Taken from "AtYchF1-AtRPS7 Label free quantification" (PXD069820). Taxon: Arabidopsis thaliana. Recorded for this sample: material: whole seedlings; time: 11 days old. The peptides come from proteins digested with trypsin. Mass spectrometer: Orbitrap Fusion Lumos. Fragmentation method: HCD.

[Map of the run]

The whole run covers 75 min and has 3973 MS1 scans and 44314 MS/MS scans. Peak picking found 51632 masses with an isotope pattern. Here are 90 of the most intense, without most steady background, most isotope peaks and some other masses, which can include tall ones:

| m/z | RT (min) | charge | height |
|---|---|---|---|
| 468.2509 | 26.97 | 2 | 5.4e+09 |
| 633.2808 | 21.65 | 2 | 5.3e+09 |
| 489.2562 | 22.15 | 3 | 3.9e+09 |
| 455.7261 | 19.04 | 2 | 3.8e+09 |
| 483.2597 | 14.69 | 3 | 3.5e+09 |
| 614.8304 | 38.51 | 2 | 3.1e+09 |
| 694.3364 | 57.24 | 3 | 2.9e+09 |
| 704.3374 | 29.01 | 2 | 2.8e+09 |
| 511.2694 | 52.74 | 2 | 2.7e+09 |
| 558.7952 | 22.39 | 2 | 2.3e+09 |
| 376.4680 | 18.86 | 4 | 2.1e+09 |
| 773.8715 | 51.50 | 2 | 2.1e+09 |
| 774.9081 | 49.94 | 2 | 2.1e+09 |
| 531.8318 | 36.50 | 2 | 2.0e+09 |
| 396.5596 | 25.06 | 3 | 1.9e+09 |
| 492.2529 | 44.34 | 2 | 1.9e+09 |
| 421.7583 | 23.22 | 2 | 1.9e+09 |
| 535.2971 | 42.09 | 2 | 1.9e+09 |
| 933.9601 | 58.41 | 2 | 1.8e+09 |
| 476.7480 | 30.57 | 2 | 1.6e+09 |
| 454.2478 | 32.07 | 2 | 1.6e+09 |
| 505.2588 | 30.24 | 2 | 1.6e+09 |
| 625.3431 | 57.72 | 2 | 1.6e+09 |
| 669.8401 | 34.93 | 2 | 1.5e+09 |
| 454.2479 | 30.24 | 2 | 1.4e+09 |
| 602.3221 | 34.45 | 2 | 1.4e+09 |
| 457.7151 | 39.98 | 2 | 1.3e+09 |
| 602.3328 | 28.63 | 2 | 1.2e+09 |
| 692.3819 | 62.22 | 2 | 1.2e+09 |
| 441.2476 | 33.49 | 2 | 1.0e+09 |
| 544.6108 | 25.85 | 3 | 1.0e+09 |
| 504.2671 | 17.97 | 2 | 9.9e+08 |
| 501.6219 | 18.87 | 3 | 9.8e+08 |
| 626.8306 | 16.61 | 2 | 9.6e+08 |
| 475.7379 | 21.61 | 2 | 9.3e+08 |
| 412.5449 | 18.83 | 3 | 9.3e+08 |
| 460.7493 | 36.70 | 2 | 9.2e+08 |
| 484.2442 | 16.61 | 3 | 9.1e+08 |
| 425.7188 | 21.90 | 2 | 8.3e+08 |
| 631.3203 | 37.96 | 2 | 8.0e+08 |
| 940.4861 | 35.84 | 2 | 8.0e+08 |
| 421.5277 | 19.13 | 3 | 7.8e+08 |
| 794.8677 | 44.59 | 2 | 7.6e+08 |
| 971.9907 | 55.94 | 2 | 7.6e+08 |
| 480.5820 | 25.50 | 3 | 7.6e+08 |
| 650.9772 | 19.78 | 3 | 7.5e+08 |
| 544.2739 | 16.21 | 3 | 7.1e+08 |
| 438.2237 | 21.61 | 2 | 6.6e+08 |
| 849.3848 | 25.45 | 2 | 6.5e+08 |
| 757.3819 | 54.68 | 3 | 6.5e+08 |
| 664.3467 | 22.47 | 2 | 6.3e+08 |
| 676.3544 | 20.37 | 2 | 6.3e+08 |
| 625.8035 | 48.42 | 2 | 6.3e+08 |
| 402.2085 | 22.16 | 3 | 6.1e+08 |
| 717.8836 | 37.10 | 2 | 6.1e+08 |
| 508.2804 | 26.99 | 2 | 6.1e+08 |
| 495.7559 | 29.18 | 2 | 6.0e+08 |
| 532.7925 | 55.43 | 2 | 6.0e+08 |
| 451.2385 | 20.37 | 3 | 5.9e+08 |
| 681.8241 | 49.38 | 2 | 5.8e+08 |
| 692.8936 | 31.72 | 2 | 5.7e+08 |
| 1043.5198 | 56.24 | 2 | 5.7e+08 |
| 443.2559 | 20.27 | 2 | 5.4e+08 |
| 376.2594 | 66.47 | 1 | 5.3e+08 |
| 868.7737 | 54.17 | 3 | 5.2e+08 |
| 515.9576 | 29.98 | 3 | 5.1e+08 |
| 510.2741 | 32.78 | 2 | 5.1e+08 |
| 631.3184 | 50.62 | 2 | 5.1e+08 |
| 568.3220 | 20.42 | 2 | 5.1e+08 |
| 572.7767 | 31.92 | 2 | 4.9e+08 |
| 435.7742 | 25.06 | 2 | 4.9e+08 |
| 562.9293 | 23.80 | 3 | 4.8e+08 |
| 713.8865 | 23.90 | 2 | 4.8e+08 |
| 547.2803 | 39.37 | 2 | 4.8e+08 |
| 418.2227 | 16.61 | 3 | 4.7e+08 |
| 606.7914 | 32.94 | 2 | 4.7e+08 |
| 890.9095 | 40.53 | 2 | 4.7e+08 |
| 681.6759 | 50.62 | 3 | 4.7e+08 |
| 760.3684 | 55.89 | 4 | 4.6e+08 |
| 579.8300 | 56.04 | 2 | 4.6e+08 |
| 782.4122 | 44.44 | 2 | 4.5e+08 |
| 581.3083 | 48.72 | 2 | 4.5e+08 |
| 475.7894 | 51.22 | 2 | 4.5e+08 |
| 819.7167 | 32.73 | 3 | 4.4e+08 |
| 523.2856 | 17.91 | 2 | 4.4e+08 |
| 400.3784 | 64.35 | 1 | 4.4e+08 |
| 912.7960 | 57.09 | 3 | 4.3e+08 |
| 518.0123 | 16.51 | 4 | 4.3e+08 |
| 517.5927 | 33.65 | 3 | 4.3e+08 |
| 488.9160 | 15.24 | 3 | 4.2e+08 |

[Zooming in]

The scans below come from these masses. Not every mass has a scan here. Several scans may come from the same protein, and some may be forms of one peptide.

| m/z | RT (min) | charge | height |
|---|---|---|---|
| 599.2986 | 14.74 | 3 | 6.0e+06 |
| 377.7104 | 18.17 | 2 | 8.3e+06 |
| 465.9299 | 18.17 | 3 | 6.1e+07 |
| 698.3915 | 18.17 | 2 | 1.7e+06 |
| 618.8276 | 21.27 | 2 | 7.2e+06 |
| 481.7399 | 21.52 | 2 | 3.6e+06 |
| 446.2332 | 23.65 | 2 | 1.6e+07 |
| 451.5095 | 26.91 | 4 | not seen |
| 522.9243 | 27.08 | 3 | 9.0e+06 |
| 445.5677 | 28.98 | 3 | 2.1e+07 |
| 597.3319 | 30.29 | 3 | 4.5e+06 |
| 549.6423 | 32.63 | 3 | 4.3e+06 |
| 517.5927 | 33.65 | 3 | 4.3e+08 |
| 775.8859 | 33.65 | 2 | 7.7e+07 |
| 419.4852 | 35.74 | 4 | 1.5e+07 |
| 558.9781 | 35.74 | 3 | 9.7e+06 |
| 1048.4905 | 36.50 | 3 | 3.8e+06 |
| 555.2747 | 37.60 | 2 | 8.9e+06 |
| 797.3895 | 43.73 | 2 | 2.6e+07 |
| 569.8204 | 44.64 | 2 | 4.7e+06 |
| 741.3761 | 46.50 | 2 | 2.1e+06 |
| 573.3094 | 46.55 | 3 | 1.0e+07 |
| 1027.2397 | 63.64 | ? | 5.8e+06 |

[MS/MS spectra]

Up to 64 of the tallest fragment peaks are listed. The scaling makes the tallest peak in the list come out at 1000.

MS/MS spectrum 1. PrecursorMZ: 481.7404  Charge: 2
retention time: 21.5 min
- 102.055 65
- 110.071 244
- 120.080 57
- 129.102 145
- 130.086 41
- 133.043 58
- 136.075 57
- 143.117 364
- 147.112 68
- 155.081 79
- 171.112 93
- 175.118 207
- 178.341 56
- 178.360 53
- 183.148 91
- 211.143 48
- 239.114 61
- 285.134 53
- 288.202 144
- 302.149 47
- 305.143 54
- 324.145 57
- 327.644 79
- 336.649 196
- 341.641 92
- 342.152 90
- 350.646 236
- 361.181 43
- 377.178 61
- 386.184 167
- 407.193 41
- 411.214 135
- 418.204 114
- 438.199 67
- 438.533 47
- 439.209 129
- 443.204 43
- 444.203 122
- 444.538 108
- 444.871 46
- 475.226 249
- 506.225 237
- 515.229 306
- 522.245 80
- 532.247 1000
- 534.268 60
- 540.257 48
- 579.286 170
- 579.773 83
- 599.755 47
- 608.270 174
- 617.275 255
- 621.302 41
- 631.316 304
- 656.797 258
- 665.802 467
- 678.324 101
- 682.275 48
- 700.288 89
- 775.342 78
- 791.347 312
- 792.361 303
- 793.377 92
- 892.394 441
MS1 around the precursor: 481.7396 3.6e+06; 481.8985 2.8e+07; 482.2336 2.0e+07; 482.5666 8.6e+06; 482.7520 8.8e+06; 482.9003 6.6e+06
What each peak is: 143.117 is a2; 171.112 is b2; 175.118 is y1; 288.202 is y2; 302.149 is y5-H2O++; 534.268 is y4; 621.302 is y5; 678.324 is y6; 775.342 is y7-NH3; 792.361 is y7
First choice: GINGSMDLR (90%)

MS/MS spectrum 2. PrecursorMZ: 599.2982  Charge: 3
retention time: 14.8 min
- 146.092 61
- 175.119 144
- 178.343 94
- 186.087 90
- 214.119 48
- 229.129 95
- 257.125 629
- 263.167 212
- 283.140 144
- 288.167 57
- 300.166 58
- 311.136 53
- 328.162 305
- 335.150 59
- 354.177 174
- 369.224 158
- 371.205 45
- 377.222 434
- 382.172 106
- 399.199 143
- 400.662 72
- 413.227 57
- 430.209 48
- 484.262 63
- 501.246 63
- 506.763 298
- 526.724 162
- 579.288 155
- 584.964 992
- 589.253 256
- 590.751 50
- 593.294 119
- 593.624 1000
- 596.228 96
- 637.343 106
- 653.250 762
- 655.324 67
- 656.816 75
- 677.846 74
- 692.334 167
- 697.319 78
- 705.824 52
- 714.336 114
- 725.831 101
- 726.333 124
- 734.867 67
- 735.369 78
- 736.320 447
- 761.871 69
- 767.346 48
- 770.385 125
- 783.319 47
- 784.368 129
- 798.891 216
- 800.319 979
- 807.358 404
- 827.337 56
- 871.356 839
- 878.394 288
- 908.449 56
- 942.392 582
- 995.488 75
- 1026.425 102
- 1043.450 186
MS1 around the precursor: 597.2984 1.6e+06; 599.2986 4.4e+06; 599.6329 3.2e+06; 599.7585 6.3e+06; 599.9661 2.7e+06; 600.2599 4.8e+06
What each peak is: 175.119 is y1; 214.119 is GGV internal; 263.167 is y4++; 369.224 is y3; 377.222 is y6++; 413.227 is b4; 484.262 is b5; 506.763 is y9++; 593.294 is p-H2O+++; 593.624 is p-NH3+++; 637.343 is y5-NH3; 655.324 is b7; 656.816 is y12++; 692.334 is y13++; 705.824 is b14-NH3++; 714.336 is b14++; 761.871 is y15-NH3++; 767.346 is b8-NH3; 770.385 is y15++; 784.368 is b8; 798.891 is y16++; 995.488 is y9-NH3; 1026.425 is b11-NH3; 1043.450 is b11
First choice: (carb)-RGGVANGESGDVERPPR (75%); else something unlisted (25%)

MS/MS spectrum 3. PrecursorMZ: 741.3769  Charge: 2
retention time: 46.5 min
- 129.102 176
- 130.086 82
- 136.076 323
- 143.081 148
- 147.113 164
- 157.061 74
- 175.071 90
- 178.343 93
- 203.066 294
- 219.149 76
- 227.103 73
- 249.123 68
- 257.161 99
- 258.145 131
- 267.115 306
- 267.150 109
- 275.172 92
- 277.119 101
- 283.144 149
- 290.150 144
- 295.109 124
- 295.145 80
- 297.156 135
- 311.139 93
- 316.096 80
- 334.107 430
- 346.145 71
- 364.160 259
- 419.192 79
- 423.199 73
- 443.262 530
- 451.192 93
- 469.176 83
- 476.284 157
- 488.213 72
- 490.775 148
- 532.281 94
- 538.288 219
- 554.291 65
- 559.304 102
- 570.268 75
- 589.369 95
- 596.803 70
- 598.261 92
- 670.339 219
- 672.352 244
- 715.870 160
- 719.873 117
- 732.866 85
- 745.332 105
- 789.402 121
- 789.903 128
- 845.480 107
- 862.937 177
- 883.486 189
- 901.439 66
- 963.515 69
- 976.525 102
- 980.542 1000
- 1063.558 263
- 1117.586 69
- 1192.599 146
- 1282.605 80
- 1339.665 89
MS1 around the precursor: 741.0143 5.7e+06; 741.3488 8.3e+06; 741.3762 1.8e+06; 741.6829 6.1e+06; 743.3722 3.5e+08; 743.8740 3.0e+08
What each peak is: 129.102 is y1-H2O; 130.086 is y1-NH3; 143.081 is b1; 147.113 is y1; 290.150 is b2; 419.192 is b3; 443.262 is LSNK internal; 476.284 is y4; 488.213 is b4-H2O; 532.281 is y9++; 589.369 is y5; 596.803 is y10++; 670.339 is y11++; 732.866 is p-NH3++; 845.480 is y7; 976.525 is y8; 1063.558 is y9; 1192.599 is y10; 1339.665 is y11
First choice: (carb)-VFESMQQLSNKK (85%); else something unlisted (15%)

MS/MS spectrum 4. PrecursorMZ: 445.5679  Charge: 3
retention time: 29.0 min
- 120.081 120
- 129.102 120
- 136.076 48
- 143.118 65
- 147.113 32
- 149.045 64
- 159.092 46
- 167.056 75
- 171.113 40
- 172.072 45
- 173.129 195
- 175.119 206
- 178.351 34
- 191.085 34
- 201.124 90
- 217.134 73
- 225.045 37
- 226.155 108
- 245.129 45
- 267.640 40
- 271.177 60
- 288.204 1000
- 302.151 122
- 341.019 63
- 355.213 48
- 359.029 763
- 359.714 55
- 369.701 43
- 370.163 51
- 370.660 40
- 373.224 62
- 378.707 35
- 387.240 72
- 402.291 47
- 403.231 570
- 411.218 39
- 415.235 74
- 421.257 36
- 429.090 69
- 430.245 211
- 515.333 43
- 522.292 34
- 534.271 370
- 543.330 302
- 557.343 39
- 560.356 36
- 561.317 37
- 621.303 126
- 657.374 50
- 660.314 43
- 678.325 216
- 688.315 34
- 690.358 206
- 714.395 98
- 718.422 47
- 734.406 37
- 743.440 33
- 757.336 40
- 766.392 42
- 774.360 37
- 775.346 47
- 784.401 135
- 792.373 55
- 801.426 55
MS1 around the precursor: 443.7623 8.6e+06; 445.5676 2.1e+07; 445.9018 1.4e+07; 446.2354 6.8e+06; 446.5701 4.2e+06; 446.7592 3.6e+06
Relative to scan 1, this peptide measures about 372.22 Da heavier. The peaks in common include that scan's y1, y2, y4, y5, y6 and y7. Moved by the same mass: scan 1's b2 to 543.330 (b5 here).
What each peak is: 120.081 is Imm-F; 143.118 is GI-CO internal; 171.113 is GI internal; 172.072 is NG internal; 175.119 is y1; 217.134 is PF-CO internal; 226.155 is b2; 245.129 is PF internal; 267.640 is y4++; 271.177 is y2-NH3; 288.204 is y2; 302.151 is y5-H2O++; 355.213 is b3-H2O; 373.224 is b3; 403.231 is y3; 415.235 is PFGI internal; 430.245 is b4; 515.333 is a5; 534.271 is y4; 543.330 is b5; 621.303 is y5; 657.374 is b6; 660.314 is y6-H2O; 678.325 is y6; 714.395 is b7; 774.360 is y7-H2O; 775.346 is y7-NH3; 784.401 is b8-NH3; 792.373 is y7; 801.426 is b8
First choice: KPFGINGSMDLR (99%)

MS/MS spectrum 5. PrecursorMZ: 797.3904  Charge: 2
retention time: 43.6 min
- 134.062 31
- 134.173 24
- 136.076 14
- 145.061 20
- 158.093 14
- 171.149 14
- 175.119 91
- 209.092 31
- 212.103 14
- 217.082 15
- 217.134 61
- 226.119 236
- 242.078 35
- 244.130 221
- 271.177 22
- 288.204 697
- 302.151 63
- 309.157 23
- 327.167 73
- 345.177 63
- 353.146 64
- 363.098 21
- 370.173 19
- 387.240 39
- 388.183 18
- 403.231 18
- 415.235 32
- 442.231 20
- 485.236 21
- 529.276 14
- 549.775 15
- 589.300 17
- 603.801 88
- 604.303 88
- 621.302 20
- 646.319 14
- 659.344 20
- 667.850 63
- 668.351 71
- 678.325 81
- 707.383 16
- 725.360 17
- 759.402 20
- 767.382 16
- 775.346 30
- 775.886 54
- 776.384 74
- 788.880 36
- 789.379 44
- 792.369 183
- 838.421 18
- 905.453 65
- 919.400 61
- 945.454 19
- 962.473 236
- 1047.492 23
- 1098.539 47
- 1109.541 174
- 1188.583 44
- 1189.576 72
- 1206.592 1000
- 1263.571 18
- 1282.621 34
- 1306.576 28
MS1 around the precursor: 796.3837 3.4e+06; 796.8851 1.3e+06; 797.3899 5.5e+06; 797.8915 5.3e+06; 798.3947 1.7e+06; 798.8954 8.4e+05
Compared with scan 4, the neutral mass is about 259.08 Da heavier. Shared peaks include scan 4's y1, y2, y3, y5, y6 and y7. Shifted by that mass: that scan's b2 to 485.236 (b4 here).
What each peak is: 145.061 is b1; 158.093 is y1-NH3; 175.119 is y1; 242.078 is b2-H2O; 244.130 is DK internal; 271.177 is y2-NH3; 288.204 is y2; 302.151 is PFG internal; 370.173 is b3-H2O; 388.183 is b3; 403.231 is y3; 415.235 is PFGI internal; 485.236 is b4; 529.276 is PFGIN internal; 603.801 is y11++; 604.303 is y11++ isotope; 621.302 is y5; 667.850 is y12++; 668.351 is y12++ isotope; 678.325 is y6; 725.360 is y13++; 775.346 is y7-NH3; 788.880 is p-NH3++; 789.379 is p-NH3++ isotope; 792.369 is y7; 905.453 is y8; 945.454 is y9-NH3; 962.473 is y9; 1109.541 is y10; 1188.583 is y11-H2O; 1189.576 is y11-NH3; 1206.592 is y11; 1306.576 is b12
First choice: (carb)-TDKPFGINGSMDLR (90%)

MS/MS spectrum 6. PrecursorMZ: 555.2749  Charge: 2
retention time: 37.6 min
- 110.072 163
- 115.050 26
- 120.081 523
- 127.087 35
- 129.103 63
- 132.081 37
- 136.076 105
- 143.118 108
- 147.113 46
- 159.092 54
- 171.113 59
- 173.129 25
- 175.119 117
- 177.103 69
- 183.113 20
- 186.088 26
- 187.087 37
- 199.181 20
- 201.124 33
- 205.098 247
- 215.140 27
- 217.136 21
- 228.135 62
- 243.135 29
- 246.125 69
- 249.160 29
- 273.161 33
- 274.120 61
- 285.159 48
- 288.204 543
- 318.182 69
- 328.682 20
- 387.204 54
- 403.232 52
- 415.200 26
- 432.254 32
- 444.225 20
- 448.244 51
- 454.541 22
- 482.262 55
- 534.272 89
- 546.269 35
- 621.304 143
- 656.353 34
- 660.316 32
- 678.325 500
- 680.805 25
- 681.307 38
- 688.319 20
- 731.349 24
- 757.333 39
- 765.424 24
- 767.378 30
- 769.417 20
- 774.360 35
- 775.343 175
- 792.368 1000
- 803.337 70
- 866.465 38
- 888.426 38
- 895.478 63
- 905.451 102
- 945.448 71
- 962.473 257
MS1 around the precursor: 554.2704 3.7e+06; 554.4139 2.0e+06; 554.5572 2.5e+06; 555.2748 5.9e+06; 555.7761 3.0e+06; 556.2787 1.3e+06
Against scan 1, the neutral mass is about 147.07 Da heavier. Shared peaks include that scan's y1, y2, y4, y5, y6 and y7. Moved by the same mass: that scan's b2 to 318.182 (b3 here).
What each peak is: 120.081 is Imm-F; 143.118 is GI-CO internal; 171.113 is GI internal; 175.119 is y1; 177.103 is a2; 187.087 is b2-H2O; 205.098 is b2; 228.135 is IN internal; 285.159 is GIN internal; 288.204 is y2; 318.182 is b3; 403.232 is y3; 415.200 is b4-NH3; 444.225 is y8-H2O++; 534.272 is y4; 546.269 is p-H2O++; 621.304 is y5; 660.316 is y6-H2O; 678.325 is y6; 774.360 is y7-H2O; 775.343 is y7-NH3; 792.368 is y7; 888.426 is y8-NH3; 905.451 is y8; 945.448 is y9-NH3; 962.473 is y9
First choice: FGINGSMDLR (99%)

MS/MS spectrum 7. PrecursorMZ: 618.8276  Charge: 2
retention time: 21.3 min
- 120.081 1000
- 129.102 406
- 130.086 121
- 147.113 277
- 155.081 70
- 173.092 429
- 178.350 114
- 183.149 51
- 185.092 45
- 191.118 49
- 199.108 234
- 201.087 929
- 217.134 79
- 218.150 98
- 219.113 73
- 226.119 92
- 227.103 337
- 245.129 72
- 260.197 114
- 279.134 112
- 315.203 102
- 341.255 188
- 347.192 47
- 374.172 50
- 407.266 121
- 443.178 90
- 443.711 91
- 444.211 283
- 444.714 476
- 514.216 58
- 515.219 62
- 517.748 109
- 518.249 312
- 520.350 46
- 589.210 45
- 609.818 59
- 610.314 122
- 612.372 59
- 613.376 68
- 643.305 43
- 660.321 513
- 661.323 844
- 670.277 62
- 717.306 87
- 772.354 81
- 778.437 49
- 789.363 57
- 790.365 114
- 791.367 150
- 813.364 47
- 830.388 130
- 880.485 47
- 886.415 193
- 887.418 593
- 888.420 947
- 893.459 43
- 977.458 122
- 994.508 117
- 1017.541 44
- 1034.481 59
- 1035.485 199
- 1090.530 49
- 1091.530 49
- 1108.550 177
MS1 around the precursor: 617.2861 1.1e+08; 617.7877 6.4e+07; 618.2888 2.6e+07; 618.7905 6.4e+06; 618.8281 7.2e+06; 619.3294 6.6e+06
What each peak is: 120.081 is Imm-F; 129.102 is y1-H2O; 130.086 is y1-NH3; 147.113 is y1; 226.119 is b2-NH3; 260.197 is y2; 407.266 is y3; 520.350 is y4; 609.818 is p-H2O++; 610.314 is p-NH3++; 717.306 is b6; 778.437 is y6; 813.364 is b7-NH3; 830.388 is b7; 893.459 is y7; 977.458 is b8; 994.508 is y8; 1091.530 is y9-NH3; 1108.550 is y9
First choice: KNTDEEIFIK (99%)
Probable co-eluting peptide: AEFPEPSEEAK (2+, m/z 617.29): 201.087 is b2; 218.150 is y2; 347.192 is y3; 660.321 is y6; 789.363 is y7; 886.415 is y8

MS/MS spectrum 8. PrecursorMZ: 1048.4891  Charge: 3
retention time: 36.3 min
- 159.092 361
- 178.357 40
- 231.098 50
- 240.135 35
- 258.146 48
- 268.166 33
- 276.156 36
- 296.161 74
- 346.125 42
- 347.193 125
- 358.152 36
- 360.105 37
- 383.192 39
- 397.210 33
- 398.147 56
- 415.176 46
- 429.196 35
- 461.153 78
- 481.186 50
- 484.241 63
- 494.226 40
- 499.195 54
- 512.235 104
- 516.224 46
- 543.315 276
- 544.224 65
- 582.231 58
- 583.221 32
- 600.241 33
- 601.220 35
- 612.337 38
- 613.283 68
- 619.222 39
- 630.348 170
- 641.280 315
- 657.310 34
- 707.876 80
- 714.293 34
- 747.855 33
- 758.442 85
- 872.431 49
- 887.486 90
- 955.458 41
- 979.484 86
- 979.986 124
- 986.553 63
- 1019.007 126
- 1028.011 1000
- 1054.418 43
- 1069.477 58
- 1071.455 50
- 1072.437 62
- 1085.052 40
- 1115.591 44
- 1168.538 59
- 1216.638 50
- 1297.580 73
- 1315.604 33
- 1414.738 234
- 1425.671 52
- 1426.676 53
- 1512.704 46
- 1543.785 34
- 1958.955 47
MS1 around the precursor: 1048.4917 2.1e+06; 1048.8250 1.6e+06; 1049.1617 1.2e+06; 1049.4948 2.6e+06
What each peak is: 159.092 is Imm-W; 231.098 is TE internal; 258.146 is y2-H2O; 268.166 is PVA internal; 276.156 is y2; 296.161 is PPT internal; 346.125 is TED internal; 347.193 is y3; 358.152 is b3; 360.105 is EDD internal; 383.192 is PPTS internal; 397.210 is PVAE internal; 398.147 is b4-NH3; 415.176 is b4; 429.196 is EPTT internal; 461.153 is TEDD internal; 499.195 is b5-NH3; 512.235 is PPTSE internal; 516.224 is b5; 543.315 is y5; 544.224 is PTSEE internal; 600.241 is b6-NH3; 612.337 is y6-H2O; 630.348 is y6; 641.280 is PPTSEE internal; 657.310 is PTTEVE internal; 707.876 is y13++; 758.442 is y7; 887.486 is y8; 979.484 is y18++; 979.986 is y18++ isotope; 986.553 is y9; 1019.007 is y19-H2O++; 1028.011 is y19++; 1115.591 is y10; 1216.638 is y11; 1414.738 is y13; 1543.785 is y14
First choice: GNWGTTEDDIPPTSEEPTTEVEKSPVAEK (99%)

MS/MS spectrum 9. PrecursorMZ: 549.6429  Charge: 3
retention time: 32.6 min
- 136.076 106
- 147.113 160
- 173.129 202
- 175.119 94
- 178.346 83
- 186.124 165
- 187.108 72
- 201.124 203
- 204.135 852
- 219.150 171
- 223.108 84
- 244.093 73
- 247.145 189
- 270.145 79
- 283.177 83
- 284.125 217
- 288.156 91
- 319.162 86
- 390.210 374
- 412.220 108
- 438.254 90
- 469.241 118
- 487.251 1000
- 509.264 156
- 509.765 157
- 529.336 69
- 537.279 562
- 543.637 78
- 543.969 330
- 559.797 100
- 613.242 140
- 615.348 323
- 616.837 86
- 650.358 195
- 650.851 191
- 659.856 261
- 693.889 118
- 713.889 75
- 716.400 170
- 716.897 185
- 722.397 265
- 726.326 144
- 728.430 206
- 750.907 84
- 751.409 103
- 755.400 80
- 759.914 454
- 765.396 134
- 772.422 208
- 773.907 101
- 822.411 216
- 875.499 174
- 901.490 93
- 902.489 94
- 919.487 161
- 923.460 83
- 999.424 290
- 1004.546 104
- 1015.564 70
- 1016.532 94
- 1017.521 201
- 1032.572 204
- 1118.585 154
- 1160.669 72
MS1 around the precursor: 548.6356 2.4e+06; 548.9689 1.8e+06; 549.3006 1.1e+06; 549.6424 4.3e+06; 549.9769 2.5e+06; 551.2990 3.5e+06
What each peak is: 147.113 is y1; 173.129 is SL-CO internal; 186.124 is y2-H2O; 187.108 is y2-NH3; 201.124 is SL internal; 204.135 is y2; 244.093 is NE internal; 270.145 is SLS-H2O internal; 284.125 is PAD internal; 288.156 is SLS internal; 319.162 is y3; 412.220 is KPAD internal; 438.254 is y8++; 469.241 is y5-H2O; 487.251 is y5; 529.336 is b5; 543.637 is p-H2O+++; 543.969 is p-NH3+++; 559.797 is y10++; 615.348 is y6; 650.851 is y12-H2O++; 659.856 is y12++; 713.889 is b13-NH3++; 716.400 is y13++; 716.897 is y13++ isotope; 722.397 is b13++; 728.430 is y7; 750.907 is b14++; 751.409 is b14++ isotope; 755.400 is b7-NH3; 759.914 is y14++; 772.422 is b7; 875.499 is y8; 919.487 is b8; 1004.546 is y9; 1032.572 is b9; 1118.585 is y10; 1160.669 is b10
First choice: KSLSINEFLKPADGK (99%)
Probable co-eluting peptide: VHSEC(cam)LTGDIFGSAR (3+, m/z 550.26): 175.119 is y1; 390.210 is y4; 537.279 is y5; 613.242 is b5; 650.358 is y6; 726.326 is b6; 765.396 is y7; 822.411 is y8; 923.460 is y9; 999.424 is b9

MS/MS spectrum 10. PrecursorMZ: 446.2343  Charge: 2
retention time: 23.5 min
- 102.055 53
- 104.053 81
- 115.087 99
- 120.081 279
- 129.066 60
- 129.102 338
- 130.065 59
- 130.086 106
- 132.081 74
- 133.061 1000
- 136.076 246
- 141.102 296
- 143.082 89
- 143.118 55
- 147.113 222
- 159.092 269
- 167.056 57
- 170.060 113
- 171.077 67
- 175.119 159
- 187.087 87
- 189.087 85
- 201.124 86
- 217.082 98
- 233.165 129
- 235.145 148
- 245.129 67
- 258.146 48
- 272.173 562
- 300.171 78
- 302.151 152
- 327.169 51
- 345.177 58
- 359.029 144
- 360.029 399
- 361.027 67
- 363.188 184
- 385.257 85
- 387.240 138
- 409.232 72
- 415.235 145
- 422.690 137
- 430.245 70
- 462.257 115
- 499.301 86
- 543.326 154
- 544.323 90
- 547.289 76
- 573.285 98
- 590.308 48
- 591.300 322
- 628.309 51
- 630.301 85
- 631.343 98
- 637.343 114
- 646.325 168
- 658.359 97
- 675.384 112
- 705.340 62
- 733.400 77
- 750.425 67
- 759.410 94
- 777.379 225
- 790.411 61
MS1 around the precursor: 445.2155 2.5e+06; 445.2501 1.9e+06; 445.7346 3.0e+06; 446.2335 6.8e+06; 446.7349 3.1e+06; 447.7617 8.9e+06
What each peak is: 120.081 is Imm-F; 133.061 is y1; 189.087 is a2; 217.082 is b2; 302.151 is PFG internal; 327.169 is b3-H2O; 345.177 is b3; 415.235 is PFGI internal; 430.245 is KPFG internal; 547.289 is y5; 628.309 is b6-H2O; 646.325 is b6; 658.359 is y6-NH3; 675.384 is y6; 759.410 is b7; 790.411 is y7
First choice: TDKPFGIN (85%); else something unlisted (15%)
Probable co-eluting peptide: LWEVSEK (2+, m/z 445.73): 147.113 is y1; 300.171 is b2; 363.188 is y3; 462.257 is y4; 591.300 is y5; 777.379 is y6

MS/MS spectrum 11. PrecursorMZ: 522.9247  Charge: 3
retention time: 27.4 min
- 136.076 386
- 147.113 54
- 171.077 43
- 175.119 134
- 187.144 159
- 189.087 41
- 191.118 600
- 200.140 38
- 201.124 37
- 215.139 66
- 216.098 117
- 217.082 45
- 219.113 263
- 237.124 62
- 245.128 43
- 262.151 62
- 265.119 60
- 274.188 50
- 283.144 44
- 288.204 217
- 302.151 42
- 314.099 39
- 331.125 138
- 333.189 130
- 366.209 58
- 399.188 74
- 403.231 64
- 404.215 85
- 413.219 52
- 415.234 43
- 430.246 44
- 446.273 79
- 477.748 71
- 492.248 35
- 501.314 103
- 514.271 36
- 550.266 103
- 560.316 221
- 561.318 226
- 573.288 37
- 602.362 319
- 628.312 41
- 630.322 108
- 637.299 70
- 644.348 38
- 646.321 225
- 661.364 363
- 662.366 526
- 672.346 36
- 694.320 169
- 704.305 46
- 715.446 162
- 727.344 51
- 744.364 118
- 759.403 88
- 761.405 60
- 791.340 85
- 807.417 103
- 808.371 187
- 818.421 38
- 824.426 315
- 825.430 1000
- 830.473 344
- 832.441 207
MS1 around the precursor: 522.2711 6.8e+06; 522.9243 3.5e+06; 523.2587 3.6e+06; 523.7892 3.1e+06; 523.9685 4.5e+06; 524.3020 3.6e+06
Compared with scan 5, the neutral mass is about 27.01 Da lighter. Recurring here: that scan's y1, y2 and y3.
What each peak is: 175.119 is y1; 189.087 is a2; 217.082 is b2; 288.204 is y2; 403.231 is y3; 550.266 is y4; 628.312 is b6-H2O; 630.322 is y6-CH4SO; 637.299 is y5; 646.321 is b6; 694.320 is y6; 744.364 is y7-CH4SO; 759.403 is b7; 791.340 is y7-NH3; 808.371 is y7
First choice: TDKPFGINGSM(ox)DLR (99%)
Probable co-eluting peptide: AFYTNLASR (2+, m/z 521.77): 219.113 is b2; 262.151 is y2; 333.189 is y3; 446.273 is y4; 560.316 is y5; 661.364 is y6; 824.426 is y7

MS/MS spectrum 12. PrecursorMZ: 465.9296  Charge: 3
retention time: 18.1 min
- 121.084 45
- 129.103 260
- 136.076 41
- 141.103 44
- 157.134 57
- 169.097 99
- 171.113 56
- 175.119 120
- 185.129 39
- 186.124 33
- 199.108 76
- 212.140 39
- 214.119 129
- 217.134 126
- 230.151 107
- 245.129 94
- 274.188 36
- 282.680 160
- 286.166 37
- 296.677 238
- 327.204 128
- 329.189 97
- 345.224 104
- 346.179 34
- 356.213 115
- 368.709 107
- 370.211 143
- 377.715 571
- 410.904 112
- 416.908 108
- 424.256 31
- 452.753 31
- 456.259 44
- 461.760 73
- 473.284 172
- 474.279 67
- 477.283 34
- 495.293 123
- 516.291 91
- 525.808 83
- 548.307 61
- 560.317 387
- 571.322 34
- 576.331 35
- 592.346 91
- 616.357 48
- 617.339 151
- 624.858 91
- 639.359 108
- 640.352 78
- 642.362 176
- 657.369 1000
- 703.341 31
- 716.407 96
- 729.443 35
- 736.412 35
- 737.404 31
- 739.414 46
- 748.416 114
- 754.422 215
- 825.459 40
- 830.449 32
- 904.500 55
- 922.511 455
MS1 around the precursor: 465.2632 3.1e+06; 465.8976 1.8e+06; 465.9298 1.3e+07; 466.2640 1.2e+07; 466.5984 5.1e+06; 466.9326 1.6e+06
What each peak is: 141.103 is PA-CO internal; 169.097 is PA internal; 171.113 is AV internal; 175.119 is y1; 199.108 is PT internal; 212.140 is TK-H2O internal; 217.134 is a2; 230.151 is TK internal; 245.129 is b2; 274.188 is y2; 286.166 is b5++; 327.204 is PTK internal; 329.189 is y6++; 345.224 is y3; 346.179 is b3; 368.709 is y7-H2O++; 370.211 is b7++; 377.715 is y7++; 416.908 is y12+++; 424.256 is PTKP internal; 452.753 is y9-H2O++; 456.259 is b4-H2O; 461.760 is y9++; 473.284 is y4; 495.293 is PTKPA internal; 525.808 is y10++; 560.317 is y5; 571.322 is b5; 576.331 is y11++; 592.346 is PTKPAP internal; 624.858 is y12++; 639.359 is y6-H2O; 642.362 is b6; 657.369 is y6; 736.412 is y7-H2O; 739.414 is b7; 754.422 is y7; 825.459 is y8; 904.500 is y9-H2O; 922.511 is y9
First choice: FPTKPAPPSQAVR (99%)

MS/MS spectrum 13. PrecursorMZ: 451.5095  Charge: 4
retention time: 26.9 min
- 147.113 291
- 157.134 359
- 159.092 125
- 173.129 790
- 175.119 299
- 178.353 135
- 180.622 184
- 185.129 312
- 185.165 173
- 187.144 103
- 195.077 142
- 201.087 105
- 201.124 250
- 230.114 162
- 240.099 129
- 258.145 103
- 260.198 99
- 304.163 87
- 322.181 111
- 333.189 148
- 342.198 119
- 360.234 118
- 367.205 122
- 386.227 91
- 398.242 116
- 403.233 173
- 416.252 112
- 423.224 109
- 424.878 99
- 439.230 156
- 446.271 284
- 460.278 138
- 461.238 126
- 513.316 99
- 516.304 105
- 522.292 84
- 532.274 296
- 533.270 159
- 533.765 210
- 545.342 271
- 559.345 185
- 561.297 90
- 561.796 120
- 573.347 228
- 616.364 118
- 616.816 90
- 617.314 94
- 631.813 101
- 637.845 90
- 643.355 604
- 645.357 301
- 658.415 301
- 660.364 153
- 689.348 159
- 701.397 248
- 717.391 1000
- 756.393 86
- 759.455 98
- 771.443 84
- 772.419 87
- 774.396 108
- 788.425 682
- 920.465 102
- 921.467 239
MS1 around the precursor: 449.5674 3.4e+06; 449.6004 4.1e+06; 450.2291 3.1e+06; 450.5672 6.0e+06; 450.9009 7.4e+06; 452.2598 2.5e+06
Relative to scan 9, the neutral mass is about 156.10 Da heavier. Shared peaks include scan 9's b7. Moved by the same mass, divided by the ion's charge: scan 9's y2 to 360.234 (y3 here), y5 to 643.355 (y6 here), y6 to 771.443 (y7 here), y8++ to 516.304 (y9++ here), y10++ to 637.845 (y11++ here).
What each peak is: 159.092 is y4+++; 175.119 is y1; 180.622 is y3++; 322.181 is y6++; 360.234 is y3; 386.227 is y7++; 398.242 is b4-H2O; 416.252 is b4; 516.304 is y9++; 637.845 is y11++; 643.355 is y6; 771.443 is y7; 772.419 is b7
First choice: KSLSINEFLKPADGKR (99%)

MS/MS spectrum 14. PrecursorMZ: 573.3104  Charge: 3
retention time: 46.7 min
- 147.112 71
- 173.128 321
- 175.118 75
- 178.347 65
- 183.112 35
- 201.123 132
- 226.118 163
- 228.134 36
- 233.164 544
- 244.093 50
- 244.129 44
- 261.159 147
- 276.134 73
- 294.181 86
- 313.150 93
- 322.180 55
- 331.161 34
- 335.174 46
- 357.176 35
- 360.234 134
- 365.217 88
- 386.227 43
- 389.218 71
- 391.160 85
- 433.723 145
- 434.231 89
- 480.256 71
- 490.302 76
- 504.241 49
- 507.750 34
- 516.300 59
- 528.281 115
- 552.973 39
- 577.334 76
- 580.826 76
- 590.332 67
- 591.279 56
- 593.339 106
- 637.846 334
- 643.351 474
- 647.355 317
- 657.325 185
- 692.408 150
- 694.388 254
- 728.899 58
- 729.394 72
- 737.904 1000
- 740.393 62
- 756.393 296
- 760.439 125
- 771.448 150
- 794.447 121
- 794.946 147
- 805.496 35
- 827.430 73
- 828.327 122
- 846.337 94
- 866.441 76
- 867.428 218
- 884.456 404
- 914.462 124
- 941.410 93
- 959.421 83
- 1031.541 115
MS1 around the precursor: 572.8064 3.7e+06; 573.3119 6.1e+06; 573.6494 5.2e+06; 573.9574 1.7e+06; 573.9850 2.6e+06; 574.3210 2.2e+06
Compared with scan 13, this peptide measures about 85.10 Da lighter. The peaks in common include that scan's y1, y3, y6, y6++, y7, y7++, y9++ and y11++. Shifted by that mass: scan 13's b4 to 331.161 (b3 here).
What each peak is: 175.118 is y1; 226.118 is b2-H2O; 244.093 is ADG internal; 244.129 is b2; 313.150 is b3-H2O; 322.180 is y6++; 331.161 is b3; 357.176 is INE internal; 360.234 is y3; 386.227 is y7++; 391.160 is NEF internal; 504.241 is INEF internal; 516.300 is y9++; 580.826 is y10++; 637.846 is y11++; 643.351 is y6; 694.388 is y12++; 728.899 is y13-H2O++; 729.394 is y13-NH3++; 737.904 is y13++; 771.448 is y7; 794.447 is y14++; 794.946 is y14++ isotope
First choice: (carb)-SLSINEFLKPADGKR (85%); else something unlisted (15%)

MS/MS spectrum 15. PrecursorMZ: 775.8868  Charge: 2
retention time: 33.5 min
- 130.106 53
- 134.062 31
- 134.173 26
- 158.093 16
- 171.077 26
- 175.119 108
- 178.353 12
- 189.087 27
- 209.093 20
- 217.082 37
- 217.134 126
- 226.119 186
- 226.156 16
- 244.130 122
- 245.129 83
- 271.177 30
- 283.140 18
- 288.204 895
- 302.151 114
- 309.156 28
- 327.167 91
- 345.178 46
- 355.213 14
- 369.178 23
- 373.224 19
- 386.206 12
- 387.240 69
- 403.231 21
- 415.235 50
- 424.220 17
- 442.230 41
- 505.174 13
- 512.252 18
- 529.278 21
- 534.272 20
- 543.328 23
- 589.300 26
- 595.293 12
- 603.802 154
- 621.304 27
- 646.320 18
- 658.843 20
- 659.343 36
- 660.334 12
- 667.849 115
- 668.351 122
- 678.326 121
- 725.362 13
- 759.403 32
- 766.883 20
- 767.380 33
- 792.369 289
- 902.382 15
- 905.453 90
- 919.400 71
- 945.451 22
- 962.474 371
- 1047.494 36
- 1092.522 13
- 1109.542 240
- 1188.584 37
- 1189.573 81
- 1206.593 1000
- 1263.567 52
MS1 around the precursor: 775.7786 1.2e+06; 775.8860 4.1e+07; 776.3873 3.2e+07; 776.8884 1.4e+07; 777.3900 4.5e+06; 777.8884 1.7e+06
Against scan 11, the neutral mass is about 15.99 Da lighter. Shared peaks include that scan's b2, b6, b7, y1, y2 and y3. Moved by the same mass: scan 11's y4 to 534.272, y5 to 621.304, y6 to 678.326, y7 to 792.369.
What each peak is: 158.093 is y1-NH3; 175.119 is y1; 189.087 is a2; 217.082 is b2; 217.134 is PF-CO internal; 226.156 is KP internal; 244.130 is DK internal; 245.129 is PF internal; 271.177 is y2-NH3; 288.204 is y2; 302.151 is PFG internal; 327.167 is b3-H2O; 345.178 is b3; 373.224 is KPF internal; 386.206 is y3-NH3; 403.231 is y3; 415.235 is PFGI internal; 424.220 is b4-H2O; 442.230 is b4; 529.278 is PFGIN internal; 534.272 is y4; 589.300 is b5; 595.293 is y11-NH3++; 603.802 is y11++; 621.304 is y5; 646.320 is b6; 658.843 is y12-H2O++; 667.849 is y12++; 668.351 is y12++ isotope; 678.326 is y6; 725.362 is y13++; 759.403 is b7; 766.883 is p-H2O++; 767.380 is p-NH3++; 792.369 is y7; 905.453 is y8; 945.451 is y9-NH3; 962.474 is y9; 1092.522 is y10-NH3; 1109.542 is y10; 1188.584 is y11-H2O; 1189.573 is y11-NH3; 1206.593 is y11; 1263.567 is b12
First choice: TDKPFGINGSMDLR (99%)

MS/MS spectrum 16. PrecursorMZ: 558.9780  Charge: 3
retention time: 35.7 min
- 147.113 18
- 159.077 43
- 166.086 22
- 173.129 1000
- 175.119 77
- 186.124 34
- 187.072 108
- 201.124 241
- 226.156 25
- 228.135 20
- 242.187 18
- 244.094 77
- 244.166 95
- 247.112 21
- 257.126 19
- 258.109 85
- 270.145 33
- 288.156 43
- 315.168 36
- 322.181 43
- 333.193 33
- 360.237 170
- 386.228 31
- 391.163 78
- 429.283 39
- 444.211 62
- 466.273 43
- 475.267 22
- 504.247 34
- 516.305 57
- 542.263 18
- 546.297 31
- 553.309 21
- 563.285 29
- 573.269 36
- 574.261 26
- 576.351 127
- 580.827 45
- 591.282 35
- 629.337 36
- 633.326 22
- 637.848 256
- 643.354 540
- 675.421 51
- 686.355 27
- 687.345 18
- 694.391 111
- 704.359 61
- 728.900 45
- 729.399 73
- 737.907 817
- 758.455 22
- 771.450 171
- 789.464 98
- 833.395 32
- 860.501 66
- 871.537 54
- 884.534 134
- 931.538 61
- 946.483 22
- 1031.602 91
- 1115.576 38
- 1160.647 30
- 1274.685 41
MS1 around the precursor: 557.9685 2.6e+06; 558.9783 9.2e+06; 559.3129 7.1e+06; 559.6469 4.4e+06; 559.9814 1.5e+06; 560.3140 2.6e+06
Compared with scan 14, the neutral mass is about 43.00 Da lighter. The peaks in common include scan 14's y6++, y7, y7++, y9++, y10++, y11++, y12++ and y13++. Moved by the same mass: scan 14's b3 to 288.156.
What each peak is: 159.077 is AD-CO internal; 173.129 is a2; 175.119 is y1; 186.124 is GK internal; 187.072 is AD internal; 201.124 is b2; 226.156 is KP internal; 228.135 is IN internal; 242.187 is LK internal; 244.094 is NE internal; 270.145 is b3-H2O; 288.156 is b3; 315.168 is SIN internal; 322.181 is y6++; 360.237 is y3; 386.228 is y7++; 391.163 is NEF internal; 444.211 is SINE internal; 475.267 is y4; 504.247 is INEF internal; 516.305 is y9++; 546.297 is y5; 553.309 is p-NH3+++; 580.827 is y10++; 629.337 is y11-NH3++; 637.848 is y11++; 643.354 is y6; 694.391 is y12++; 728.900 is y13-H2O++; 729.399 is y13-NH3++; 737.907 is y13++; 771.450 is y7; 884.534 is y8; 1031.602 is y9; 1160.647 is y10; 1274.685 is y11
First choice: SLSINEFLKPADGKR (99%)

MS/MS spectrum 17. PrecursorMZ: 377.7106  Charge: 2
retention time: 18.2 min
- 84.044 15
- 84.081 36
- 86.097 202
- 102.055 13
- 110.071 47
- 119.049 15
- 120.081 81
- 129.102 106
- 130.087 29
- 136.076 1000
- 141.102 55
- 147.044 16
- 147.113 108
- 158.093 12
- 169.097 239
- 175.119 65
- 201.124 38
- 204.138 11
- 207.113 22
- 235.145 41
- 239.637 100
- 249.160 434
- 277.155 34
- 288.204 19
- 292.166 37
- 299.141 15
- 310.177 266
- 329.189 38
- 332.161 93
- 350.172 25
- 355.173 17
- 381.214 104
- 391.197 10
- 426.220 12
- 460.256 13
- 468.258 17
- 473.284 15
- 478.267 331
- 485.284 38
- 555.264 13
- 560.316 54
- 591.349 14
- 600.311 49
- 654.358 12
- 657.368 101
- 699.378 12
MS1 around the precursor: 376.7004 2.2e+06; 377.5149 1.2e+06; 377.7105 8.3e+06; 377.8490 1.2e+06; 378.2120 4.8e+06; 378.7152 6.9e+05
Compared with scan 12, this peptide measures about 641.36 Da lighter. The two peak together, so the shorter may have broken off the longer in the ion source. The peaks in common include scan 12's y1, y4, y5, y6 and y6++.
What each peak is: 84.044 is Imm-Q-NH3; 158.093 is y1-NH3; 175.119 is y1; 329.189 is y6++; 473.284 is y4; 560.316 is y5; 657.368 is y6
First choice: PPSQAVR (70%); else something unlisted (30%)

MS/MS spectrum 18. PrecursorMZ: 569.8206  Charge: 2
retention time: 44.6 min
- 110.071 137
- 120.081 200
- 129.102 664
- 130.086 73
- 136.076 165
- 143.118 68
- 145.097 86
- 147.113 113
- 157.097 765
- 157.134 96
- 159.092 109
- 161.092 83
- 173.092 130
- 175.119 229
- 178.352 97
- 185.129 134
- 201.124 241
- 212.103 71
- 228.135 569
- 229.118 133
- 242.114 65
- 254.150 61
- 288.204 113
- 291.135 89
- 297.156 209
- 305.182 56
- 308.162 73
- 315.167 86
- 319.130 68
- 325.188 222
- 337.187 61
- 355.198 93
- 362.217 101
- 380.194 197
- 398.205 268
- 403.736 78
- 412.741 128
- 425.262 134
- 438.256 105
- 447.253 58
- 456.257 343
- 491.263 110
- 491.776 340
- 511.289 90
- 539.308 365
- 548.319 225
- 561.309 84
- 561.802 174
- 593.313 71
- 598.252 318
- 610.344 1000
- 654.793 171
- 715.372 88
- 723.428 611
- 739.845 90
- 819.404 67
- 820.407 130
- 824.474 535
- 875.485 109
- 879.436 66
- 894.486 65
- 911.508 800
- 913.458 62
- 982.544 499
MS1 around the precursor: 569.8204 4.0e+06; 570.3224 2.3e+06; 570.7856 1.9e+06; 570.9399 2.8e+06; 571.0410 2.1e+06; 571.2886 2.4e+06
What each peak is: 175.119 is y1; 228.135 is b2; 288.204 is y2; 297.156 is b3-H2O; 315.167 is b3; 403.736 is y7-H2O++; 412.741 is y7++; 447.253 is y8-H2O++; 456.257 is y8++; 561.309 is p-NH3++; 824.474 is y7; 894.486 is y8-NH3; 911.508 is y8
First choice: QVSDPRPAIR (50%); else something unlisted (50%)

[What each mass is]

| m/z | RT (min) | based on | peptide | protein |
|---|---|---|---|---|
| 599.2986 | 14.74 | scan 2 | (carb)-RGGVANGESGDVERPPR (uncertain) | RGGC, if the peptide is right |
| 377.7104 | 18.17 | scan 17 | PPSQAVR (uncertain) | RGGC (or a close relative), if the peptide is right |
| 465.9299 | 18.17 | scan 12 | FPTKPAPPSQAVR | RGGC |
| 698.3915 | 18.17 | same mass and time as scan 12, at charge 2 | FPTKPAPPSQAVR | RGGC |
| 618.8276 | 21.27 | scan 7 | KNTDEEIFIK | RGGC |
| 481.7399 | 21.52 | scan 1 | GINGSMDLR | PSBR |
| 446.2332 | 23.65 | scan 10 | TDKPFGIN | PSBR |
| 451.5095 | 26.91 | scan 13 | KSLSINEFLKPADGKR | RGGC |
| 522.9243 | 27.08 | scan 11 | TDKPFGINGSM(ox)DLR | PSBR |
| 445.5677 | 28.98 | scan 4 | KPFGINGSMDLR | PSBR |
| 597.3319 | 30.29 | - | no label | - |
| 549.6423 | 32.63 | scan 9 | KSLSINEFLKPADGK | RGGC (or a close relative) |
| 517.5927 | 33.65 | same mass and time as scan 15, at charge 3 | TDKPFGINGSMDLR | PSBR |
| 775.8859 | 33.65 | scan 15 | TDKPFGINGSMDLR | PSBR |
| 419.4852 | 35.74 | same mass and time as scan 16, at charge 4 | SLSINEFLKPADGKR | RGGC |
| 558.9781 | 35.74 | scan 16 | SLSINEFLKPADGKR | RGGC |
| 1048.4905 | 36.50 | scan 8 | GNWGTTEDDIPPTSEEPTTEVEKSPVAEK | RGGC |
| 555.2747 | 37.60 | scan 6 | FGINGSMDLR | PSBR |
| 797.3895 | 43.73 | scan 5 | (carb)-TDKPFGINGSMDLR | PSBR |
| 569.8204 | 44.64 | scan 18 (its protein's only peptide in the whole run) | QVSDPRPAIR (uncertain) | BIG4, if the peptide is right (rests on one peptide) |
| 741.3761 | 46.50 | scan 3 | (carb)-VFESMQQLSNKK | RGGC (or a close relative) |
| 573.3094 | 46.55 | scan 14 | (carb)-SLSINEFLKPADGKR | RGGC |
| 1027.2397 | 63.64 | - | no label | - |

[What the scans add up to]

- Scans 1, 4, 5, 6, 10, 11 and 15: 5 peptides of Photosystem II 10 kDa polypeptide, chloroplastic (PSBR, P27202). These scans cover residues 49-62 of its 140 residues.
- Scans 3, 7, 8, 9, 12, 13, 14 and 16: 7 peptides of RGG repeats nuclear RNA binding protein C (RGGC, Q9LVT8). These scans cover residues 43-55, 171-199, 261-281 and 298-313 of its 357 residues. 2 of the peptides could also come from a close relative. Scans 2 and 17 may belong here too.